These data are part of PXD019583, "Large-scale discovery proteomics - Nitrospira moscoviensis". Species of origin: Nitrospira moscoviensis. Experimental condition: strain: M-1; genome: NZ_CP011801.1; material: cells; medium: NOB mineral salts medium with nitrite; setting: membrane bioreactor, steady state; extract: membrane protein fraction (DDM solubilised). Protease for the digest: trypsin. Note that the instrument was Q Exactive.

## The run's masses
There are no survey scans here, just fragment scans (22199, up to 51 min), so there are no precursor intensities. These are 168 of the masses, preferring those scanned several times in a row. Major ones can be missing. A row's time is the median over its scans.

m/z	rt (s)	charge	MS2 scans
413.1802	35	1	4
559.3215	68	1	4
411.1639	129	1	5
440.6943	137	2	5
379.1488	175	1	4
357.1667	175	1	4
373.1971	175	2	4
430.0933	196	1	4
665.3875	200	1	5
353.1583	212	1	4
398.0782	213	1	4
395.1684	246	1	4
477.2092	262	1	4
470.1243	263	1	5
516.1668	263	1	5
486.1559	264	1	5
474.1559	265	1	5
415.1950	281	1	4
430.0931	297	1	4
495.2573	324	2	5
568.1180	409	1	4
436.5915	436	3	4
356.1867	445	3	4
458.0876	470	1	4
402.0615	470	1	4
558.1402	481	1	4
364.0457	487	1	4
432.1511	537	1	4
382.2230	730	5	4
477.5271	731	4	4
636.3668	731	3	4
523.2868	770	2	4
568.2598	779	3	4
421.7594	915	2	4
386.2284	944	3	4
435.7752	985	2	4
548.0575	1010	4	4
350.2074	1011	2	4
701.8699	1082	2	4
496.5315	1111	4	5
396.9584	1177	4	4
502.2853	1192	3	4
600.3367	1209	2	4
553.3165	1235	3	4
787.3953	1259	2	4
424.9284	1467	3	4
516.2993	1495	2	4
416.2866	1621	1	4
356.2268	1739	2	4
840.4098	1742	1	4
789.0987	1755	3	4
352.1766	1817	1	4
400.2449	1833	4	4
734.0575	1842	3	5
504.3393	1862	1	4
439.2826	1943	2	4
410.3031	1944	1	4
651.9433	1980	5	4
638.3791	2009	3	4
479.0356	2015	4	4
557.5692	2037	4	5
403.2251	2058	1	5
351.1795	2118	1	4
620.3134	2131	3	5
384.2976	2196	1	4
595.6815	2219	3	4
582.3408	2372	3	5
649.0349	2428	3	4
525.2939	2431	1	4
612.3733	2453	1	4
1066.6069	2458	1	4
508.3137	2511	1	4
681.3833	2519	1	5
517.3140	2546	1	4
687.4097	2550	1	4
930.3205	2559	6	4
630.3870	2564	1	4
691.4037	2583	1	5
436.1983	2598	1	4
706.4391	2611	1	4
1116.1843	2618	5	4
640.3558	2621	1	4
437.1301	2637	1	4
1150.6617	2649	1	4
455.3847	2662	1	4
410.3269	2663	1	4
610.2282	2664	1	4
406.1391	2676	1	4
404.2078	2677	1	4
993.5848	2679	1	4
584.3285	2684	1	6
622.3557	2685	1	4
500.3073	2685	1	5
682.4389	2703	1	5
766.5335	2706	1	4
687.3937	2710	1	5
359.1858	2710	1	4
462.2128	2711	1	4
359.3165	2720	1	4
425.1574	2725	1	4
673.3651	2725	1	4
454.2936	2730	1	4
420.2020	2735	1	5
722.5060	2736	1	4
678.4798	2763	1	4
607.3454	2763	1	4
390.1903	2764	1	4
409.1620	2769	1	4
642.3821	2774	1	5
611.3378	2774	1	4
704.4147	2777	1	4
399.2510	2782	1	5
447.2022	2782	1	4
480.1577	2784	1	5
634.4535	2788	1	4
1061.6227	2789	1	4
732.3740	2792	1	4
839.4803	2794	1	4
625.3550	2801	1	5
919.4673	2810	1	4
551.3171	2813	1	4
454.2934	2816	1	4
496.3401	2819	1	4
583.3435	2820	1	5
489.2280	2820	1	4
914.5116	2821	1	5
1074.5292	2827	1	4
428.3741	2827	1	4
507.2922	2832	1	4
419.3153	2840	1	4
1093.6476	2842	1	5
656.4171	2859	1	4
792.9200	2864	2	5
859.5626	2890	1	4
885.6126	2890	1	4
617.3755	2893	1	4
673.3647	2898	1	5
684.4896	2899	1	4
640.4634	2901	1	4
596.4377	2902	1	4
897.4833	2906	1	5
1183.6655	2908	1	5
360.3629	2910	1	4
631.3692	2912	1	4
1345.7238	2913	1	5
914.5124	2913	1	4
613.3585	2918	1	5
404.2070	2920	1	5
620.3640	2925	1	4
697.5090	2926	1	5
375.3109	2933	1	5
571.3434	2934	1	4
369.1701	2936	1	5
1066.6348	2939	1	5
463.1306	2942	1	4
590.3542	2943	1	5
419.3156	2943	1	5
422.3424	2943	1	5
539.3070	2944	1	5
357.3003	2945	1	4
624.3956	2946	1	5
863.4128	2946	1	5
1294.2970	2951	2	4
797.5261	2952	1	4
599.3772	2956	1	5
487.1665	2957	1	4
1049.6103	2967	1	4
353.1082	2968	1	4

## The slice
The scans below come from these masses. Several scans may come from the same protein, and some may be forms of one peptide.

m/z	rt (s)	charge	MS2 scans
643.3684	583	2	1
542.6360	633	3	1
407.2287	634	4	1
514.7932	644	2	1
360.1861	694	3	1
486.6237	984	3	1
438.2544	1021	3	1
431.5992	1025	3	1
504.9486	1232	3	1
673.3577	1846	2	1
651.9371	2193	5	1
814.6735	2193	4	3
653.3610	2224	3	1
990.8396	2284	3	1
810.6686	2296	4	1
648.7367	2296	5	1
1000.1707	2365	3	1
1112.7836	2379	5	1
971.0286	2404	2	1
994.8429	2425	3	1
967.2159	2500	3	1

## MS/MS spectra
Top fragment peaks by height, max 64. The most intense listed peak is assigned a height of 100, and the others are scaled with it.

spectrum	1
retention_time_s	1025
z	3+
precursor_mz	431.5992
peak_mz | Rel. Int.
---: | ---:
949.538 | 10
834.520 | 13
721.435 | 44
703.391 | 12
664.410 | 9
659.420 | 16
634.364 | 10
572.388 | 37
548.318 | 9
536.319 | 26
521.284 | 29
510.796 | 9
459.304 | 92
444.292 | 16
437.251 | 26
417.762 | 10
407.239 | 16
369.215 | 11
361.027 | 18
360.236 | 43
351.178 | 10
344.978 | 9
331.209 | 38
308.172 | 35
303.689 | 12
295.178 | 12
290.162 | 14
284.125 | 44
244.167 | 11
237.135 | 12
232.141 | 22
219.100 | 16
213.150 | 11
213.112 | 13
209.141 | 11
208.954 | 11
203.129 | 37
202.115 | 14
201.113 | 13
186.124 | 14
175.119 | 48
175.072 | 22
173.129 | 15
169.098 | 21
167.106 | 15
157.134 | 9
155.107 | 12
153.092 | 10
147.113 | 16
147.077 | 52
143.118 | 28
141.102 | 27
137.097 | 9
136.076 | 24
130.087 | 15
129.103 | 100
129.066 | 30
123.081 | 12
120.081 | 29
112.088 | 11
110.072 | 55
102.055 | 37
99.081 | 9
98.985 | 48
Potential peptides:
1. GLHVNLSIVGRK (high)
Source protein: ATP synthase gamma chain (atpG, A0A0K2G6Y5)
What each peak is: 147.113 (y1), 360.236 (y3), 459.304 (y4), 572.388 (y5), 659.420 (y6), 308.172 (b3), 407.239 (b4), 521.284 (b5), 634.364 (b6), 129.103 (y1-H2O), 130.087 (y1-NH3), 290.162 (b3-H2O), 703.391 (b7-H2O), 143.118 (a2), 351.178 (int HVN), 110.072 (imm(H)), 112.088 (imm(R-NH3))
Probable second peptide in the scan: SSPADIGKVYVR (3+, m/z 431.24): 175.072 (b2), 175.119 (y1), 437.251 (y3), 536.319 (y4), 664.410 (y5), 721.435 (y6), 834.520 (y7)

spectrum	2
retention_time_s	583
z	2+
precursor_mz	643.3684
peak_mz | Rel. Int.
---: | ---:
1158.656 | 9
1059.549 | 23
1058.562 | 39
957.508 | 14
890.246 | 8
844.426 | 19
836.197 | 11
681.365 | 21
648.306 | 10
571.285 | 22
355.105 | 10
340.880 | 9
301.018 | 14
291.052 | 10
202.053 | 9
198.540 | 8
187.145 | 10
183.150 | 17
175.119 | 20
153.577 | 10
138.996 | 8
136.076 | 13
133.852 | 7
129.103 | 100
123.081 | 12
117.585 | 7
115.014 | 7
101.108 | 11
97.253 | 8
Potential peptides:
1. KVTLYYNKTR (high)
Source protein: ATP synthase gamma chain (atpG, A0A0K2G6Y5)
What each peak is: 175.119 (y1), 681.365 (y5), 844.426 (y6), 957.508 (y7), 1058.562 (y8), 101.108 (a1), 136.076 (imm(Y))

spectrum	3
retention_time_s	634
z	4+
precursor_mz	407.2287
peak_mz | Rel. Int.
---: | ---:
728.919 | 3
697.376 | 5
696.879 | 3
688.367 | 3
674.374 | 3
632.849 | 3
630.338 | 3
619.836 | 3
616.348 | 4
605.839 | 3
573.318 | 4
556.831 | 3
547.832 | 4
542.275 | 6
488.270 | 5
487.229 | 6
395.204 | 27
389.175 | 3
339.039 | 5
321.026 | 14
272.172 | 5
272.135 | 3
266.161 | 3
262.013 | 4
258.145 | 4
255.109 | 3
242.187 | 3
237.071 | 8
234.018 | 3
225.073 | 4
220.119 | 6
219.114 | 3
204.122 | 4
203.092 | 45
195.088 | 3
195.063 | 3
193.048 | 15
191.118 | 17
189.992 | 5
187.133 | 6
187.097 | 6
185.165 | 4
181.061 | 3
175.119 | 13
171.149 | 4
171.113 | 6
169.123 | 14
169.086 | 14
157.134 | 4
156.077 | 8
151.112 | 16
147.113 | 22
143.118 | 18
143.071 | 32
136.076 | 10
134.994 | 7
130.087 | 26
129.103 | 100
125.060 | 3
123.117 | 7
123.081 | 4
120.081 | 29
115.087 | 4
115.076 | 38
Potential peptides:
1. SQDRILAARPYAHK (low)
Source protein: ATP synthase gamma chain (atpG, A0A0K2G6Y5), if the peptide is right
What each peak is: 147.113 (y1), 487.229 (b4), 129.103 (y1-H2O), 130.087 (y1-NH3), 266.161 (y2-H2O), 697.376 (y12-NH3(2+)), 136.076 (imm(Y))

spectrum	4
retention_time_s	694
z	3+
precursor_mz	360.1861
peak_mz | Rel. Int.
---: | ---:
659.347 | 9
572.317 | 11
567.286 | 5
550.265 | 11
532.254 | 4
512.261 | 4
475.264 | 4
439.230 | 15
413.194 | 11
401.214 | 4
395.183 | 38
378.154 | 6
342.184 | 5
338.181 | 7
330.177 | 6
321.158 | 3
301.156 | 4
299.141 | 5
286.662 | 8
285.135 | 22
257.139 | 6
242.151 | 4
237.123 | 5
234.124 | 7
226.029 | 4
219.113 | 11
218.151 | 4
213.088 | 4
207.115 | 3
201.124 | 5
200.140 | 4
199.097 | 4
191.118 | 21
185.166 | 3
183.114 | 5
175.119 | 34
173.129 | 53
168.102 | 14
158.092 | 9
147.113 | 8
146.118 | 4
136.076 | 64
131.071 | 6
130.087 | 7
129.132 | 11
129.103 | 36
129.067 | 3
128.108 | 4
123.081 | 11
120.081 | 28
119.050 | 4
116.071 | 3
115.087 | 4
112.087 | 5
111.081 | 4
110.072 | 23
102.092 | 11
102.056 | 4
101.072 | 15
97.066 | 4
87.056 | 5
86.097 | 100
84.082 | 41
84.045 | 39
Potential peptides:
1. HFQVQTYR (high)
Source protein: ATP synthase gamma chain (atpG, A0A0K2G6Y5)
What each peak is: 175.119 (y1), 338.181 (y2), 439.230 (y3), 567.286 (y4), 285.135 (b2), 413.194 (b3), 512.261 (b4), 158.092 (y1-NH3), 321.158 (y2-NH3), 550.265 (y4-NH3), 395.183 (b3-H2O), 257.139 (a2), 84.045 (imm(Q-NH3)), 101.072 (imm(Q)), 110.072 (imm(H)), 112.087 (imm(R-NH3)), 120.081 (imm(F)), 136.076 (imm(Y))

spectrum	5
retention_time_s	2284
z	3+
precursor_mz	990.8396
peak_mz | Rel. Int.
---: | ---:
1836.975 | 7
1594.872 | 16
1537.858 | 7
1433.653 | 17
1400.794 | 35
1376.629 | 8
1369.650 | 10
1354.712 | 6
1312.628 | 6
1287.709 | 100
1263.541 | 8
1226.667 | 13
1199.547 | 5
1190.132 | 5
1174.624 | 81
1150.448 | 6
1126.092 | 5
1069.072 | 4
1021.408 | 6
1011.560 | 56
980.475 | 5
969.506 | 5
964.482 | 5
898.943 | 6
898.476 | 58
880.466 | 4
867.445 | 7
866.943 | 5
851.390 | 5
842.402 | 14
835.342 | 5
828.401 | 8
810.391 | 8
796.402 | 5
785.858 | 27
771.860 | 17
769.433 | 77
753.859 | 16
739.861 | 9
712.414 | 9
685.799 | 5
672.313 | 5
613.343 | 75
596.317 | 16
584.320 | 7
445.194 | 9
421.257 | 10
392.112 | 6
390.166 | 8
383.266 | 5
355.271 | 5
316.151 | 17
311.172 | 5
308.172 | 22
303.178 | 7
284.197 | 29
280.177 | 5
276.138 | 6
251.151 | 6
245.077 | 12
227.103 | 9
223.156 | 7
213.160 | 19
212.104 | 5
Potential peptides:
1. SIDEM[Oxidation]KDADELIGHILYLEGVPNVQR (high)
Source protein: Bacterioferritin (bfrB, A0A0K2G8K8)
What each peak is: 303.178 (y2), 613.343 (y5), 712.414 (y6), 769.433 (y7), 898.476 (y8), 1011.560 (y9), 1174.624 (y10), 1287.709 (y11), 1400.794 (y12), 1537.858 (y13), 1594.872 (y14), 1126.092 (y20(2+)), 1190.132 (y21(2+)), 316.151 (b3), 445.194 (b4), 1021.408 (b9), 1263.541 (b11), 1376.629 (b12), 1433.653 (b13), 785.858 (b14(2+)), 842.402 (b15(2+)), 898.943 (b16(2+)), 980.475 (b17(2+)), 596.317 (y5-NH3), 880.466 (y8-H2O), 1199.547 (b11-CH4SO), 1312.628 (b12-CH4SO), 1369.650 (b13-CH4SO), 969.506 (prec-CH4SO(3+)), 212.104 (int PN), 223.156 (int HI-CO), 245.077 (int DE), 251.151 (int HI), 276.138 (int M[Oxidation]K), 284.197 (int LIG), 308.172 (int IGH), 311.172 (int VPN), 392.112 (int DEM[Oxidation]), 421.257 (int LIGH)

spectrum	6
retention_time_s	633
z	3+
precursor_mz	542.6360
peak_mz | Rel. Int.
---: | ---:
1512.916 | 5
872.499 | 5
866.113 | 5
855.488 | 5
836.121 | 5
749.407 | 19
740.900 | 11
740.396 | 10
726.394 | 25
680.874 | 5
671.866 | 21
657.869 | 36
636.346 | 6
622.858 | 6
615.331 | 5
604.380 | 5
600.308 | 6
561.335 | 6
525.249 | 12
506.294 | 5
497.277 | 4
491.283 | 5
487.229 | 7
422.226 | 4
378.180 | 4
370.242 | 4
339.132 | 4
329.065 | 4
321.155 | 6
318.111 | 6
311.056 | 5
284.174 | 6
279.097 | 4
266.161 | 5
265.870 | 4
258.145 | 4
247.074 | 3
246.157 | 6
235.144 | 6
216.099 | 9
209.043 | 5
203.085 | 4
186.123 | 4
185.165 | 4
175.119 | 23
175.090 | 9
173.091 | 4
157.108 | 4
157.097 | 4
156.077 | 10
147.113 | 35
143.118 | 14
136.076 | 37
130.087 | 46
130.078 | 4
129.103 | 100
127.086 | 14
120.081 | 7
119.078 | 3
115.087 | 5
Potential peptides:
1. SQDRILAARPYAHK (high)
Source protein: ATP synthase gamma chain (atpG, A0A0K2G6Y5)
What each peak is: 147.113 (y1), 284.174 (y2), 615.331 (y5), 216.099 (b2), 487.229 (b4), 600.308 (b5), 506.294 (b9(2+)), 636.346 (b11(2+)), 671.866 (b12(2+)), 740.396 (b13(2+)), 129.103 (y1-H2O), 130.087 (y1-NH3), 266.161 (y2-H2O), 497.277 (b9-H2O(2+)), 136.076 (imm(Y)), 740.900 (b13(2+) isotope)

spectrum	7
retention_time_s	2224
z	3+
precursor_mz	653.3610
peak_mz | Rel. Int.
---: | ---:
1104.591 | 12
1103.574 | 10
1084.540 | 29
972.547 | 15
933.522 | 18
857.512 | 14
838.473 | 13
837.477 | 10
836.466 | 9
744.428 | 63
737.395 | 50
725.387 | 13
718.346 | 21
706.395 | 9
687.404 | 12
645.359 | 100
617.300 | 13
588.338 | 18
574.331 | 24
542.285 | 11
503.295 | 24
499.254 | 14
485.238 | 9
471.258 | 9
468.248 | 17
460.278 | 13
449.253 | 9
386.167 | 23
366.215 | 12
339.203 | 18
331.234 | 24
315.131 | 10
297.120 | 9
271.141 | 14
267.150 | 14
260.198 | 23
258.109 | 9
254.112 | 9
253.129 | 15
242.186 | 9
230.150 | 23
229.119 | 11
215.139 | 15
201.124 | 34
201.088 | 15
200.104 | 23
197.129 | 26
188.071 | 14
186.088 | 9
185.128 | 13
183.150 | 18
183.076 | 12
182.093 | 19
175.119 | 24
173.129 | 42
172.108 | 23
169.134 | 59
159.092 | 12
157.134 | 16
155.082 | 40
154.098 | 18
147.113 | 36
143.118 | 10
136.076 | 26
Potential peptides:
1. QAAITKELMDIVGGAEALK (high)
Source protein: ATP synthase gamma chain (atpG, A0A0K2G6Y5)
What each peak is: 147.113 (y1), 260.198 (y2), 331.234 (y3), 460.278 (y4), 588.338 (y6), 645.359 (y7), 744.428 (y8), 857.512 (y9), 972.547 (y10), 1103.574 (y11), 200.104 (b2), 271.141 (b3), 242.186 (y2-H2O), 182.093 (b2-H2O), 183.076 (b2-NH3), 253.129 (b3-H2O), 254.112 (b3-NH3), 366.215 (b4-H2O), 468.248 (b5-NH3), 725.387 (b7-NH3), 838.473 (b8-NH3), 1084.540 (b10-NH3), 542.285 (b10-H2O(2+)), 172.108 (a2), 157.134 (int AI-CO), 185.128 (int AI), 186.088 (int GGA), 197.129 (int IT-H2O), 201.088 (int AE), 201.124 (int DI-CO), 215.139 (int IT), 229.119 (int DI), 230.150 (int TK), 258.109 (int GAE), 315.131 (int GGAE)

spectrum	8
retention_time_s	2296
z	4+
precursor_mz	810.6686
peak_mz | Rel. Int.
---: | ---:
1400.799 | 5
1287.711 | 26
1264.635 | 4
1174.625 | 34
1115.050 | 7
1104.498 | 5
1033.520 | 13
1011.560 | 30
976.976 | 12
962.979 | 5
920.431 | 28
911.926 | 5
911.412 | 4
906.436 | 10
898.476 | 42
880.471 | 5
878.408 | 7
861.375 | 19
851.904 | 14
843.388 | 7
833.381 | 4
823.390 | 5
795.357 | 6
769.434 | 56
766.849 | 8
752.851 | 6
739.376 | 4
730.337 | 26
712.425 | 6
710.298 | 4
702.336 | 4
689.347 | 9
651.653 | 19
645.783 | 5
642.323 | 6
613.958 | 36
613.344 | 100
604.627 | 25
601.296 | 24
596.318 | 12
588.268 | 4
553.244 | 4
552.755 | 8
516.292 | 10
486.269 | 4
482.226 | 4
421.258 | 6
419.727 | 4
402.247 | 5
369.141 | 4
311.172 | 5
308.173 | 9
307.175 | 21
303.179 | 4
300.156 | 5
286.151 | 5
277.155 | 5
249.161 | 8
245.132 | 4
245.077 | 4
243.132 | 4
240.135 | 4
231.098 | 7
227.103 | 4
Against scan 5, the neutral mass is about 269.15 Da heavier. Shared peaks include that scan's y2, y5, y7, y8, y9, y10, y11 and y12. Moved by the same mass, divided by the ion's charge: scan 5's b14(2+) to 920.431 (b16(2+) here), b15(2+) to 976.976 (b17(2+) here), b16(2+) to 1033.520 (b18(2+) here), b17(2+) to 1115.050 (b19(2+) here).
Potential peptides:
1. ERSIDEMKDADELIGHILYLEGVPNVQR (high)
Source protein: Bacterioferritin (bfrB, A0A0K2G8K8)
What each peak is: 303.179 (y2), 402.247 (y3), 516.292 (y4), 613.344 (y5), 307.175 (y5(2+)), 769.434 (y7), 898.476 (y8), 1011.560 (y9), 1174.625 (y10), 1287.711 (y11), 1400.799 (y12), 739.376 (y26(4+)), 286.151 (b2), 486.269 (b4), 601.296 (b5), 730.337 (b6), 861.375 (b7), 1104.498 (b9), 552.755 (b9(2+)), 588.268 (b10(2+)), 645.783 (b11(2+)), 766.849 (b13(2+)), 823.390 (b14(2+)), 851.904 (b15(2+)), 920.431 (b16(2+)), 613.958 (b16(3+)), 976.976 (b17(2+)), 651.653 (b17(3+)), 1033.520 (b18(2+)), 689.347 (b18(3+)), 1115.050 (b19(2+)), 1264.635 (b22(2+)), 596.318 (y5-NH3), 843.388 (b15-NH3(2+)), 911.926 (b16-NH3(2+)), 833.381 (a7), 243.132 (int EL), 245.077 (int DE), 249.161 (int LY-CO), 277.155 (int LY), 300.156 (int LEG), 308.173 (int IGH), 311.172 (int VPN), 421.258 (int LIGH)

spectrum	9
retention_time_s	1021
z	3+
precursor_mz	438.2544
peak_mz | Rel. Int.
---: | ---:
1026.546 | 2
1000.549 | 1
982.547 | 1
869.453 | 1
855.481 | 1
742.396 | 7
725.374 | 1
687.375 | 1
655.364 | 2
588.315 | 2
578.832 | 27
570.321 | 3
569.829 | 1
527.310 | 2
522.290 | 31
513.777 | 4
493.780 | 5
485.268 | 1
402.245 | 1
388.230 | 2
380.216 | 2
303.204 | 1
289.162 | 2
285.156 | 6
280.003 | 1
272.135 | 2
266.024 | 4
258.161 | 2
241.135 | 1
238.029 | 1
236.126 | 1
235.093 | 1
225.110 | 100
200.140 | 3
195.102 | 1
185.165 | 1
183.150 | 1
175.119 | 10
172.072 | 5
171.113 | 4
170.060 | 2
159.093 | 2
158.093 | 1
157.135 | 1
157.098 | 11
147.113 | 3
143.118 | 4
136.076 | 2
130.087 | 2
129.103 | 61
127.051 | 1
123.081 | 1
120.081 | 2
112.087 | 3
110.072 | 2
Potential peptides:
1. GVLGNLSQRVNR (high)
Source protein: ATP synthase gamma chain (atpG, A0A0K2G6Y5)
What each peak is: 175.119 (y1), 289.162 (y2), 388.230 (y3), 380.216 (y6(2+)), 493.780 (y8(2+)), 522.290 (y9(2+)), 578.832 (y10(2+)), 157.098 (b2), 158.093 (y1-NH3), 272.135 (y2-NH3), 527.310 (y4-NH3), 655.364 (y5-NH3), 742.396 (y6-NH3), 855.481 (y7-NH3), 485.268 (y8-NH3(2+)), 1026.546 (y9-NH3), 513.777 (y9-NH3(2+)), 570.321 (y10-NH3(2+)), 129.103 (a2), 143.118 (int LG-CO), 171.113 (int LG), 172.072 (int GN), 285.156 (int LGN), 112.087 (imm(R-NH3))

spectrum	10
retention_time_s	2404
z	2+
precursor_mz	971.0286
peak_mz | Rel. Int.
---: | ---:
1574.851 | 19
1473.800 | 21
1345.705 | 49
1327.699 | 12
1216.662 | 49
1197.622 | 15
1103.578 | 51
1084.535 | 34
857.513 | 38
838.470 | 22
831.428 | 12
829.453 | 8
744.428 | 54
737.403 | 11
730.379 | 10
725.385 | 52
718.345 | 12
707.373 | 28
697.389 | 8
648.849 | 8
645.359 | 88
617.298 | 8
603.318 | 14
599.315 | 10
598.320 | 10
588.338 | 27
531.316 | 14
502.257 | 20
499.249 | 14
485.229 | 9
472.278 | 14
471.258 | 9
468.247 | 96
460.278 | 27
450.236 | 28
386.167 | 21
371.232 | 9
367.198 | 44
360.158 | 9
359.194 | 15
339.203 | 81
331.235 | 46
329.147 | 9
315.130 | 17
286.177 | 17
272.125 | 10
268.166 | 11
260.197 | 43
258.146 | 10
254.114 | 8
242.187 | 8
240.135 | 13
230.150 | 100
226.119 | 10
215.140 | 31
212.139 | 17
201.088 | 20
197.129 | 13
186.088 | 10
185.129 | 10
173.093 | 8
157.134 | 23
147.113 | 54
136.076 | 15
Against scan 7, the neutral mass is about 17.02 Da lighter. Recurring here: scan 7's y2, y3, y4, y6, y7, y8, y9 and y11. Shifted by that mass: scan 7's b3 to 254.114.
Potential peptides:
1. [Gln->pyro-Glu]-QAAITKELMDIVGGAEALK (high)
Source protein: ATP synthase gamma chain (atpG, A0A0K2G6Y5)
What each peak is: 147.113 (y1), 260.197 (y2), 331.235 (y3), 460.278 (y4), 531.316 (y5), 588.338 (y6), 645.359 (y7), 744.428 (y8), 857.513 (y9), 1103.578 (y11), 1216.662 (y12), 1345.705 (y13), 1473.800 (y14), 737.403 (y14(2+)), 1574.851 (y15), 254.114 (b3), 367.198 (b4), 468.247 (b5), 725.385 (b7), 838.470 (b8), 1084.535 (b10), 1197.622 (b11), 599.315 (b11(2+)), 648.849 (b12(2+)), 242.187 (y2-H2O), 1327.699 (y13-H2O), 450.236 (b5-H2O), 707.373 (b7-H2O), 226.119 (a3), 339.203 (a4), 697.389 (a7), 157.134 (int AI-CO), 173.093 (int AE-CO), 185.129 (int AI), 186.088 (int GGA), 197.129 (int IT-H2O), 201.088 (int AE), 212.139 (int TK-H2O), 215.140 (int IT), 230.150 (int TK), 240.135 (int KE-H2O), 258.146 (int KE), 268.166 (int AIT-H2O), 272.125 (int AEA), 286.177 (int AIT), 315.130 (int GGAE), 329.147 (int GAEA), 359.194 (int TKE), 360.158 (int LMD), 371.232 (int KEL), 472.278 (int ITKE)

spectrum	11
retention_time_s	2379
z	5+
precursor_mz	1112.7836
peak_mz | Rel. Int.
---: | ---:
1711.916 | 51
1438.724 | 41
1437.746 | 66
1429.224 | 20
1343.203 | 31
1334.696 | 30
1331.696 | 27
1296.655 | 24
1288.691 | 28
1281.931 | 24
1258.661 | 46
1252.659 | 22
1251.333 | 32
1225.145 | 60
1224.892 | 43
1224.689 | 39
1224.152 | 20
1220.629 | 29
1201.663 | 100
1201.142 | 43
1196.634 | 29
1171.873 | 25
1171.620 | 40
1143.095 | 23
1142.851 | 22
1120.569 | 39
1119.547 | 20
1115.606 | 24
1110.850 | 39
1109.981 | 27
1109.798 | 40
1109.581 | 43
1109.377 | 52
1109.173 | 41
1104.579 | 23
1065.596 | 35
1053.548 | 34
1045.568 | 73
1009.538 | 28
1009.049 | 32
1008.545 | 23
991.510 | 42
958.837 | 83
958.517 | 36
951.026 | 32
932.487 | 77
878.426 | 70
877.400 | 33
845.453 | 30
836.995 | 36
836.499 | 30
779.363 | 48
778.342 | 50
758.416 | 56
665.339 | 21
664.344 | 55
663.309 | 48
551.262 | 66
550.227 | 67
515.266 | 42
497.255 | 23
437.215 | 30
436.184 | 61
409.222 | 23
Potential peptides: unassigned

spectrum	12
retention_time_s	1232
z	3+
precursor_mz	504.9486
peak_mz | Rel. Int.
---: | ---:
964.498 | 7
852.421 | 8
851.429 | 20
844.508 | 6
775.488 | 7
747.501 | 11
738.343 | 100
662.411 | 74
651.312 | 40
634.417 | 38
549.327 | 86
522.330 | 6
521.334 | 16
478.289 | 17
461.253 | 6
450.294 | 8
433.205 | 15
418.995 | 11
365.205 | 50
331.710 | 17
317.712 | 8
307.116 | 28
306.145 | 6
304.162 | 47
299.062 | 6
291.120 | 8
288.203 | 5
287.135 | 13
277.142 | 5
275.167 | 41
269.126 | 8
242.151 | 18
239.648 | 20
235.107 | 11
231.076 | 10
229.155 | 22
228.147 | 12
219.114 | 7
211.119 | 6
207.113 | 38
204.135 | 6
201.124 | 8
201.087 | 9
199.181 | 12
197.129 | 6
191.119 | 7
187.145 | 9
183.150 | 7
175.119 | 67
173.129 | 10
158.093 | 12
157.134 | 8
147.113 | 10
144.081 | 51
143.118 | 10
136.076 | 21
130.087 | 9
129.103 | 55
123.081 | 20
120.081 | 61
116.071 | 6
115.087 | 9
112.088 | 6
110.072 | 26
Potential peptides:
1. ARHIALISFAEER (high)
Source protein: Small ribosomal subunit protein bS18 (rpsR, A0A0K2G8B0)
What each peak is: 175.119 (y1), 304.162 (y2), 433.205 (y3), 651.312 (y5), 738.343 (y6), 851.429 (y7), 228.147 (b2), 365.205 (b3), 478.289 (b4), 239.648 (b4(2+)), 549.327 (b5), 275.167 (b5(2+)), 662.411 (b6), 331.710 (b6(2+)), 775.488 (b7), 158.093 (y1-NH3), 287.135 (y2-NH3), 211.119 (b2-NH3), 450.294 (a4), 521.334 (a5), 634.417 (a6), 747.501 (a7), 173.129 (int IS-CO), 191.119 (int FA-CO), 201.087 (int AE), 201.124 (int IS), 207.113 (int SF-CO), 219.114 (int FA), 235.107 (int SF), 306.145 (int SFA), 110.072 (imm(H)), 112.088 (imm(R-NH3)), 120.081 (imm(F))

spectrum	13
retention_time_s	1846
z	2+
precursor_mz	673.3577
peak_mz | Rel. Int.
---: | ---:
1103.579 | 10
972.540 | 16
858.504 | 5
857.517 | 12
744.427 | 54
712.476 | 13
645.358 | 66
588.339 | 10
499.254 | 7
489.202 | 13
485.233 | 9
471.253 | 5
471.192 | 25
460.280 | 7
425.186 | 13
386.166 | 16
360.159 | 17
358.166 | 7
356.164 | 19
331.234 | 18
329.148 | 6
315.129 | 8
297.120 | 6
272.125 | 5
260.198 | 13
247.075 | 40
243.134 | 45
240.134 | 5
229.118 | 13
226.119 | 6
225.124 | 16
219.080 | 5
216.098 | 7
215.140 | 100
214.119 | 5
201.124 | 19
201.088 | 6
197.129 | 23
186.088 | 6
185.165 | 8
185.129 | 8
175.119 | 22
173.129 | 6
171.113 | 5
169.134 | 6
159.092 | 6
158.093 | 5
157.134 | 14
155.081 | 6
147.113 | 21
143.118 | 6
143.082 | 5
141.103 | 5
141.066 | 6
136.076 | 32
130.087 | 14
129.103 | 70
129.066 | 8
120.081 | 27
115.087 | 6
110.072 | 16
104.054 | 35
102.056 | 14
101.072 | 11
Against scan 7, the neutral mass is about 612.36 Da lighter. Shared peaks include that scan's y3, y4, y6, y7, y8, y9, y10 and y11.
Potential peptides:
1. ELMDIVGGAEALK (high)
Source protein: ATP synthase gamma chain (atpG, A0A0K2G6Y5)
What each peak is: 147.113 (y1), 260.198 (y2), 331.234 (y3), 460.280 (y4), 588.339 (y6), 645.358 (y7), 744.427 (y8), 857.517 (y9), 972.540 (y10), 1103.579 (y11), 243.134 (b2), 489.202 (b4), 129.103 (y1-H2O), 130.087 (y1-NH3), 225.124 (b2-H2O), 356.164 (b3-H2O), 471.192 (b4-H2O), 102.056 (a1), 215.140 (a2), 101.072 (int GA-CO), 129.066 (int GA), 157.134 (int AL-CO), 185.129 (int AL), 186.088 (int GGA), 201.088 (int AE), 201.124 (int DI-CO), 214.119 (int VGG), 219.080 (int MD-CO), 229.118 (int DI), 247.075 (int MD), 272.125 (int AEA), 315.129 (int GGAE), 329.148 (int GAEA), 360.159 (int LMD), 104.054 (imm(M))

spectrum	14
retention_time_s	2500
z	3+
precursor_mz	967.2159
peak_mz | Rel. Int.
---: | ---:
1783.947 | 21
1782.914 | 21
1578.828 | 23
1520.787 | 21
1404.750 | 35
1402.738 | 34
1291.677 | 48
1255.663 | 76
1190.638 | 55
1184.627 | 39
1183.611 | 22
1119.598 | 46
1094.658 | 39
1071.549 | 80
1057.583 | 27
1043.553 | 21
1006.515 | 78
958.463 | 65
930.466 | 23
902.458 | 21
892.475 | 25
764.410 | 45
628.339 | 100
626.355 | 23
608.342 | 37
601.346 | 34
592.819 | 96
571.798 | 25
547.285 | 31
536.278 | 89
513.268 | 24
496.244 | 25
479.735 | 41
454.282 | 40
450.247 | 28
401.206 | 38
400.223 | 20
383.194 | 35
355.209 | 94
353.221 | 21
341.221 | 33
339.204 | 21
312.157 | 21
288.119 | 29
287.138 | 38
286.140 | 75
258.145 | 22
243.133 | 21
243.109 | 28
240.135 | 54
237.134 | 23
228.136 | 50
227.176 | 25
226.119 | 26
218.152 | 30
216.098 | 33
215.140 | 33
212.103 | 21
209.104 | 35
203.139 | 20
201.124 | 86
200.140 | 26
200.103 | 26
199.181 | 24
Potential peptides:
1. EGVINLLNKILTADLTAINQYFVHAK via the M+1 peak (high)
Source protein: Bacterioferritin (bfrB, A0A0K2G8K8)
What each peak is: 218.152 (y2), 355.209 (y3), 454.282 (y4), 601.346 (y5), 764.410 (y6), 892.475 (y7), 1006.515 (y8), 1119.598 (y9), 1190.638 (y10), 1291.677 (y11), 1404.750 (y12), 286.140 (b3), 513.268 (b5), 626.355 (b6), 1094.658 (b10), 200.140 (y2-H2O), 201.124 (y2-NH3), 496.244 (b5-NH3), 608.342 (b6-H2O), 258.145 (a3), 288.119 (int TAD), 341.221 (int INL), 400.223 (int TAIN), 401.206 (int LTAD)

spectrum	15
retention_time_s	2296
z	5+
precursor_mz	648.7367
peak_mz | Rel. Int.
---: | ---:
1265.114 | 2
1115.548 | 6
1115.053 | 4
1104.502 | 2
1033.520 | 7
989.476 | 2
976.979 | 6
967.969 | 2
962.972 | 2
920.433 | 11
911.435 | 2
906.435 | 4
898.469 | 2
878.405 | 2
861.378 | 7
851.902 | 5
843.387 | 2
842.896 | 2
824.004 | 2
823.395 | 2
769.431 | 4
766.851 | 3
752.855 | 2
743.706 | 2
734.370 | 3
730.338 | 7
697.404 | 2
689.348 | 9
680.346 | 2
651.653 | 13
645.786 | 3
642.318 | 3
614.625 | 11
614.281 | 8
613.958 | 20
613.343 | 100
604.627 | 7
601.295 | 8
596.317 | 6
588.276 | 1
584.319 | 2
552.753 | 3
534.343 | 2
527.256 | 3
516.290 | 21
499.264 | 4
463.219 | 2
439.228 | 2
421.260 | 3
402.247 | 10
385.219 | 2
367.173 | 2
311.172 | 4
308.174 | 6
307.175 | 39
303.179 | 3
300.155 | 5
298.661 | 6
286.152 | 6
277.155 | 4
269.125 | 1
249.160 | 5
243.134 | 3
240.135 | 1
Same neutral mass as scan 8, at another charge and at about the same time. Shared peaks include that scan's b19(2+), y2, y3, y4, y5, y5(2+), y7 and y8.
Potential peptides:
1. ERSIDEMKDADELIGHILYLEGVPNVQR (high)
Source protein: Bacterioferritin (bfrB, A0A0K2G8K8)
What each peak is: 303.179 (y2), 402.247 (y3), 516.290 (y4), 613.343 (y5), 307.175 (y5(2+)), 769.431 (y7), 385.219 (y7(2+)), 898.469 (y8), 286.152 (b2), 601.295 (b5), 730.338 (b6), 861.378 (b7), 989.476 (b8), 1104.502 (b9), 552.753 (b9(2+)), 588.276 (b10(2+)), 645.786 (b11(2+)), 766.851 (b13(2+)), 823.395 (b14(2+)), 851.902 (b15(2+)), 920.433 (b16(2+)), 613.958 (b16(3+)), 976.979 (b17(2+)), 651.653 (b17(3+)), 1033.520 (b18(2+)), 689.348 (b18(3+)), 1115.053 (b19(2+)), 743.706 (b19(3+)), 499.264 (y4-NH3), 596.317 (y5-NH3), 298.661 (y5-NH3(2+)), 269.125 (b2-NH3), 842.896 (b15-H2O(2+)), 843.387 (b15-NH3(2+)), 911.435 (b16-H2O(2+)), 967.969 (b17-H2O(2+)), 243.134 (int EL), 249.160 (int LY-CO), 277.155 (int LY), 300.155 (int LEG), 308.174 (int IGH), 311.172 (int VPN), 421.260 (int LIGH), 439.228 (int PNVQ), 463.219 (int YLEG), 1115.548 (b19(2+) isotope)

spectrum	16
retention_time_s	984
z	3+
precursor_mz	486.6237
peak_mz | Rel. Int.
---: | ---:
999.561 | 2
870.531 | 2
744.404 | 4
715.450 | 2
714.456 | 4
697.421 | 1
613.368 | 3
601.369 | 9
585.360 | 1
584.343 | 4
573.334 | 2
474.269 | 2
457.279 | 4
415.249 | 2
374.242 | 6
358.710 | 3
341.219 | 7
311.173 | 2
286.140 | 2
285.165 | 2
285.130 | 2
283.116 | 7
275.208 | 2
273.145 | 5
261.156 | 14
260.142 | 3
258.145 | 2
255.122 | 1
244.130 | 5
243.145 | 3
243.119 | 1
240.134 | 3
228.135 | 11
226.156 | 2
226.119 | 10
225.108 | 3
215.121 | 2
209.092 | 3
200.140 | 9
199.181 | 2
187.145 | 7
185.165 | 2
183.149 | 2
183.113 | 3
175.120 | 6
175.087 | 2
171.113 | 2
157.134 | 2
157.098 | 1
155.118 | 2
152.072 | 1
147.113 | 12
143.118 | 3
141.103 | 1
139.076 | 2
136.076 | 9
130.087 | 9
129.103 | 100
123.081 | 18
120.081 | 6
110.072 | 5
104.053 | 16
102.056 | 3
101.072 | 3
Potential peptides:
1. MKAKEGVINLLNK (high)
Source protein: Bacterioferritin (bfrB, A0A0K2G8K8)
What each peak is: 147.113 (y1), 261.156 (y2), 374.242 (y3), 601.369 (y5), 714.456 (y6), 870.531 (y8), 260.142 (b2), 744.404 (b7), 129.103 (y1-H2O), 130.087 (y1-NH3), 243.145 (y2-H2O), 244.130 (y2-NH3), 584.343 (y5-NH3), 697.421 (y6-NH3), 243.119 (b2-NH3), 286.140 (int EGV), 341.219 (int INL), 457.279 (int KAKE), 102.056 (imm(E)), 104.053 (imm(M))

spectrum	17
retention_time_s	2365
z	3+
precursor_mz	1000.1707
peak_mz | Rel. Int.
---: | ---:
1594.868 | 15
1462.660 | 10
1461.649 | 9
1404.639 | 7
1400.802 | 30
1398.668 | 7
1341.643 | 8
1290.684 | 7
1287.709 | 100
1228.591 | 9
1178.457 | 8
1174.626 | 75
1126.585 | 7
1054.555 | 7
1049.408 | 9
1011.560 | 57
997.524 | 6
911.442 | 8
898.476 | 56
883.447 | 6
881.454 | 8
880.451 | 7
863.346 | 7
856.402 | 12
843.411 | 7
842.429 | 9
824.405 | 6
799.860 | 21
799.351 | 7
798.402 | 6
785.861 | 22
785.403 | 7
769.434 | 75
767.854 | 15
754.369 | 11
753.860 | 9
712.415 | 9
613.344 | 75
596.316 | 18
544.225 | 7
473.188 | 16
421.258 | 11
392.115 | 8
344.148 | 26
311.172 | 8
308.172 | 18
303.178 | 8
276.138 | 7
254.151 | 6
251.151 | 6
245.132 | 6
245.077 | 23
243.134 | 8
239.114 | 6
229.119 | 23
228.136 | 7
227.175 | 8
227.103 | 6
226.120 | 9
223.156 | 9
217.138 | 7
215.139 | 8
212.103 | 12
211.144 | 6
Relative to scan 5, the neutral mass is about 27.99 Da heavier. The peaks in common include scan 5's y6, y7, y8, y9, y10, y11, y12 and y14. Shifted by that mass: that scan's b3 to 344.148, b4 to 473.188, b9 to 1049.408, b12 to 1404.639, b13 to 1461.649.
Potential peptides:
1. [Formyl]-SIDEM[Oxidation]KDADELIGHILYLEGVPNVQR (medium)
2. S[Formyl]IDEM[Oxidation]KDADELIGHILYLEGVPNVQR (very low)
Same sequence; the site is what is uncertain.
Source protein: Bacterioferritin (bfrB, A0A0K2G8K8)
What each peak is for the first candidate: 303.178 (y2), 613.344 (y5), 712.415 (y6), 769.434 (y7), 898.476 (y8), 1011.560 (y9), 1174.626 (y10), 1287.709 (y11), 1400.802 (y12), 1594.868 (y14), 229.119 (b2), 344.148 (b3), 473.188 (b4), 863.346 (b7), 1049.408 (b9), 1178.457 (b10), 1404.639 (b12), 1461.649 (b13), 799.860 (b14(2+)), 856.402 (b15(2+)), 596.316 (y5-NH3), 881.454 (y8-NH3), 799.351 (b7-CH4SO), 212.103 (int PN), 215.139 (int EL-CO), 223.156 (int HI-CO), 227.175 (int LI), 228.136 (int VQ), 243.134 (int EL), 245.077 (int DE), 251.151 (int HI), 254.151 (int GVP), 276.138 (int M[Oxidation]K), 308.172 (int IGH), 311.172 (int VPN), 392.115 (int DEM[Oxidation]), 421.258 (int LIGH), 1462.660 (b13 isotope)

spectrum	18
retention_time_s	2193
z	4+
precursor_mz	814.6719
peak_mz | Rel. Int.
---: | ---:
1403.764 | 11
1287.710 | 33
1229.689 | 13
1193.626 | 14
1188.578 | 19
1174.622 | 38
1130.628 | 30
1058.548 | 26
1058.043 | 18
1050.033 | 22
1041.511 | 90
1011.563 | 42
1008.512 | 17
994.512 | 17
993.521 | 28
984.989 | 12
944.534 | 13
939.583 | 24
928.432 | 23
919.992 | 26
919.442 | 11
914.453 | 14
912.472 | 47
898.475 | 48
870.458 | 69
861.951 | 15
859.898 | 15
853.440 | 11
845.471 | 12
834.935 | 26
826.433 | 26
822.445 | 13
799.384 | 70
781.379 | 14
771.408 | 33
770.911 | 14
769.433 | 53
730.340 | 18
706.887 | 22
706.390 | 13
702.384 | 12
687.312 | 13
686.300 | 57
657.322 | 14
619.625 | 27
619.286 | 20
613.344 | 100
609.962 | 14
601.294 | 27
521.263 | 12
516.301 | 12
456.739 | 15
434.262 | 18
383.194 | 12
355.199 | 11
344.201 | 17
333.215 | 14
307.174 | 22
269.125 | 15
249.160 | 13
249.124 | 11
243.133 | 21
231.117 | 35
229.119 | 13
Relative to scan 15, the neutral mass is about 16.01 Da heavier. Recurring here: that scan's b5, b6, y5, y5(2+), y7 and y8. Shifted by that mass, divided by the ion's charge: scan 15's b15(2+) to 859.898, b16(2+) to 928.432, b16(3+) to 619.286, b18(2+) to 1041.511.
Potential peptides:
1. ERSIDEM[Oxidation]KDADELIGHILYLEGVPNVQR (fairly high)
Source protein: Bacterioferritin (bfrB, A0A0K2G8K8)
What each peak is: 613.344 (y5), 307.174 (y5(2+)), 769.433 (y7), 898.475 (y8), 1011.563 (y9), 1174.622 (y10), 1287.710 (y11), 601.294 (b5), 730.340 (b6), 859.898 (b15(2+)), 928.432 (b16(2+)), 619.286 (b16(3+)), 1041.511 (b18(2+)), 845.471 (y15-H2O(2+)), 269.125 (b2-NH3), 383.194 (int EGVP), 619.625 (b16(3+) isotope)

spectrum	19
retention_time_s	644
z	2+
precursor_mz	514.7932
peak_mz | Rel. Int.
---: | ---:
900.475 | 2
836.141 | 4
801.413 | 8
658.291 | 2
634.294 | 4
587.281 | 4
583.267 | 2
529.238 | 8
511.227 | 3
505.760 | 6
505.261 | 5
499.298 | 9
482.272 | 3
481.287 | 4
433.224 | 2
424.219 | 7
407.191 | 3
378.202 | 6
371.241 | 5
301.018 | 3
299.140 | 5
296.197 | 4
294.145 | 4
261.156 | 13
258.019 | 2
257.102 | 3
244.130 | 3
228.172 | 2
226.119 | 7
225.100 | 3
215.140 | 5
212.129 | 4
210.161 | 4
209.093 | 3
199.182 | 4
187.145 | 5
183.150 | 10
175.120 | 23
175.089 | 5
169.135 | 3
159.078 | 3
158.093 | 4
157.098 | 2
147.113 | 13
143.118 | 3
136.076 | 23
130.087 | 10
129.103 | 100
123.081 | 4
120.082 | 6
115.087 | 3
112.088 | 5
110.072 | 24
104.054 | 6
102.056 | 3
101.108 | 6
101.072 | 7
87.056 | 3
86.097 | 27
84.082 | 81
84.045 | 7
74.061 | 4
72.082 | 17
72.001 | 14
Relative to scan 2, this peptide measures about 257.15 Da lighter. Shifted by that mass: scan 2's y5 to 424.219 (y3 here), y6 to 587.281 (y4 here), y8 to 801.413 (y6 here).
Potential peptides:
1. KVTLYYNK (high)
Source protein: ATP synthase gamma chain (atpG, A0A0K2G6Y5)
What each peak is: 147.113 (y1), 261.156 (y2), 424.219 (y3), 587.281 (y4), 294.145 (y4(2+)), 801.413 (y6), 900.475 (y7), 228.172 (b2), 129.103 (y1-H2O), 130.087 (y1-NH3), 244.130 (y2-NH3), 407.191 (y3-NH3), 210.161 (b2-H2O), 433.224 (b7-NH3(2+)), 101.108 (a1), 378.202 (int TLY), 72.082 (imm(V)), 74.061 (imm(T)), 84.082 (imm(K-NH3)), 86.097 (imm(L/I)), 87.056 (imm(N)), 136.076 (imm(Y))

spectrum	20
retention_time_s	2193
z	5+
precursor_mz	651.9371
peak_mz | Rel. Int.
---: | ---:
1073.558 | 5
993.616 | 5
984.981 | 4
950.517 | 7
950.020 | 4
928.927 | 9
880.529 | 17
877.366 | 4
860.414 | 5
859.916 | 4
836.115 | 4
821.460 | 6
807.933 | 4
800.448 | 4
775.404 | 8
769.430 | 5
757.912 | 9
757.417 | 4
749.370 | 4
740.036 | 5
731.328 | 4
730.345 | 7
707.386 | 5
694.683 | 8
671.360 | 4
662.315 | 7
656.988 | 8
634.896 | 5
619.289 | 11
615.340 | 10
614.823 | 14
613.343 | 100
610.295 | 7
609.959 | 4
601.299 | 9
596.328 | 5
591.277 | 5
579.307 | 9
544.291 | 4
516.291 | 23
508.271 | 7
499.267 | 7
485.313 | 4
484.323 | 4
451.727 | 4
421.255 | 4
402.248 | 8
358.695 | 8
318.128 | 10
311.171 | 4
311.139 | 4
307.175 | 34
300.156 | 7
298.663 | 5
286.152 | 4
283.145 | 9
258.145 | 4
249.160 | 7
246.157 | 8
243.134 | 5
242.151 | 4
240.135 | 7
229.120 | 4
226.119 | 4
Same neutral mass as scan 18, at another charge and at about the same time. The peaks in common include scan 18's b5, b6, b15(2+), b16(3+), y5, y5(2+) and y7.
Potential peptides:
1. ERSIDEM[Oxidation]KDADELIGHILYLEGVPNVQR (fairly high)
Source protein: Bacterioferritin (bfrB, A0A0K2G8K8)
What each peak is: 402.248 (y3), 516.291 (y4), 613.343 (y5), 307.175 (y5(2+)), 769.430 (y7), 286.152 (b2), 601.299 (b5), 730.345 (b6), 877.366 (b7), 859.916 (b15(2+)), 619.289 (b16(3+)), 984.981 (b17(2+)), 656.988 (b17(3+)), 694.683 (b18(3+)), 499.267 (y4-NH3), 298.663 (y5-NH3(2+)), 579.307 (y10-NH3(2+)), 229.120 (int ID), 243.134 (int EL), 300.156 (int LEG), 311.171 (int VPN), 421.255 (int LIGH), 860.414 (b15(2+) isotope)

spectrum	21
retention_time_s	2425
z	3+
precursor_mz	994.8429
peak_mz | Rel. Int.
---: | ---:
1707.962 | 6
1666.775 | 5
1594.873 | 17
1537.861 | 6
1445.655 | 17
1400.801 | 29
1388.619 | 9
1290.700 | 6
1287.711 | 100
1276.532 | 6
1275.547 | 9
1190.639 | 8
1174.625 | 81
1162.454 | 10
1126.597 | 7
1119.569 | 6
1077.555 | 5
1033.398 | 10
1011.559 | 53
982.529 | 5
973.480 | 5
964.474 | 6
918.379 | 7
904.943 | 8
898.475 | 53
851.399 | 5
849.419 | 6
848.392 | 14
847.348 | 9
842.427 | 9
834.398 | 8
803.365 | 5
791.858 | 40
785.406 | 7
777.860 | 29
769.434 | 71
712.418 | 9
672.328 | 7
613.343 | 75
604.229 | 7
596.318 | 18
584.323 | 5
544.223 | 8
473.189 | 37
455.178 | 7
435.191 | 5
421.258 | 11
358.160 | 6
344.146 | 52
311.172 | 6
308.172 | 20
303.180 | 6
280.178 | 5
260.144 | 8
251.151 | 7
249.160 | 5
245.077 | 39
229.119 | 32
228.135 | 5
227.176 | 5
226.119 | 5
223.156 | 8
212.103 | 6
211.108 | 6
Compared with scan 5, this peptide measures about 12.01 Da heavier. Shared peaks include scan 5's y7, y8, y9, y10, y11, y12, y13 and y14. Moved by the same mass, divided by the ion's charge: scan 5's b11 to 1275.547, b12 to 1388.619, b13 to 1445.655, b14(2+) to 791.858, b15(2+) to 848.392.
Potential peptides:
1. [Formyl]-SIDEMKDADELIGHILYLEGVPNVQR (fairly high)
Source protein: Bacterioferritin (bfrB, A0A0K2G8K8)
What each peak is: 303.180 (y2), 613.343 (y5), 712.418 (y6), 769.434 (y7), 898.475 (y8), 1011.559 (y9), 1174.625 (y10), 1287.711 (y11), 1400.801 (y12), 1537.861 (y13), 1594.873 (y14), 1707.962 (y15), 229.119 (b2), 344.146 (b3), 473.189 (b4), 604.229 (b5), 847.348 (b7), 918.379 (b8), 1162.454 (b10), 1275.547 (b11), 1388.619 (b12), 1445.655 (b13), 791.858 (b14(2+)), 848.392 (b15(2+)), 904.943 (b16(2+)), 596.318 (y5-NH3), 211.108 (b2-H2O), 455.178 (b4-H2O), 212.103 (int PN), 223.156 (int HI-CO), 227.176 (int LI), 228.135 (int VQ), 245.077 (int DE), 251.151 (int HI), 260.144 (int MK), 308.172 (int IGH), 311.172 (int VPN), 358.160 (int IDE), 421.258 (int LIGH)

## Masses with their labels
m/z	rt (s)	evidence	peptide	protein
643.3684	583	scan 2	KVTLYYNKTR	atpG
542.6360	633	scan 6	SQDRILAARPYAHK	atpG
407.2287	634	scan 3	SQDRILAARPYAHK (uncertain)	atpG, if the peptide is right
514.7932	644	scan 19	KVTLYYNK	atpG
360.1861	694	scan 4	HFQVQTYR	atpG
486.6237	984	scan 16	MKAKEGVINLLNK	bfrB
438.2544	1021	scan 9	GVLGNLSQRVNR	atpG
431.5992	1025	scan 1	GLHVNLSIVGRK	atpG
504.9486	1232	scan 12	ARHIALISFAEER	rpsR
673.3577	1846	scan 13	ELMDIVGGAEALK	atpG
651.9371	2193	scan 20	ERSIDEM[Oxidation]KDADELIGHILYLEGVPNVQR	bfrB
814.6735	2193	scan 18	ERSIDEM[Oxidation]KDADELIGHILYLEGVPNVQR	bfrB
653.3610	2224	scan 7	QAAITKELMDIVGGAEALK	atpG
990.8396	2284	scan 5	SIDEM[Oxidation]KDADELIGHILYLEGVPNVQR	bfrB
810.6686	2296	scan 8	ERSIDEMKDADELIGHILYLEGVPNVQR	bfrB
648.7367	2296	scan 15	ERSIDEMKDADELIGHILYLEGVPNVQR	bfrB
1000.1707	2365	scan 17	[Formyl]-SIDEM[Oxidation]KDADELIGHILYLEGVPNVQR (site uncertain)	bfrB
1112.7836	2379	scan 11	unknown	-
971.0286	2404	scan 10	[Gln->pyro-Glu]-QAAITKELMDIVGGAEALK	atpG
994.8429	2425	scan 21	[Formyl]-SIDEMKDADELIGHILYLEGVPNVQR	bfrB
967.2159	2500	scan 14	EGVINLLNKILTADLTAINQYFVHAK via the M+1 peak	bfrB

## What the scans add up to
- Scans 1, 2, 4, 6, 7, 9, 10, 13 and 19: 8 peptides of ATP synthase gamma chain (atpG, A0A0K2G6Y5). These scans cover residues 35-48, 51-62, 110-121, 227-234 and 264-292 of its 292 residues. Scan 3 may belong here too.
- Scans 5, 8, 14, 15, 16, 17, 18, 20 and 21: 4 peptides of Bacterioferritin (bfrB, A0A0K2G8K8). These scans cover residues 1-30 and 46-73 of its 158 residues.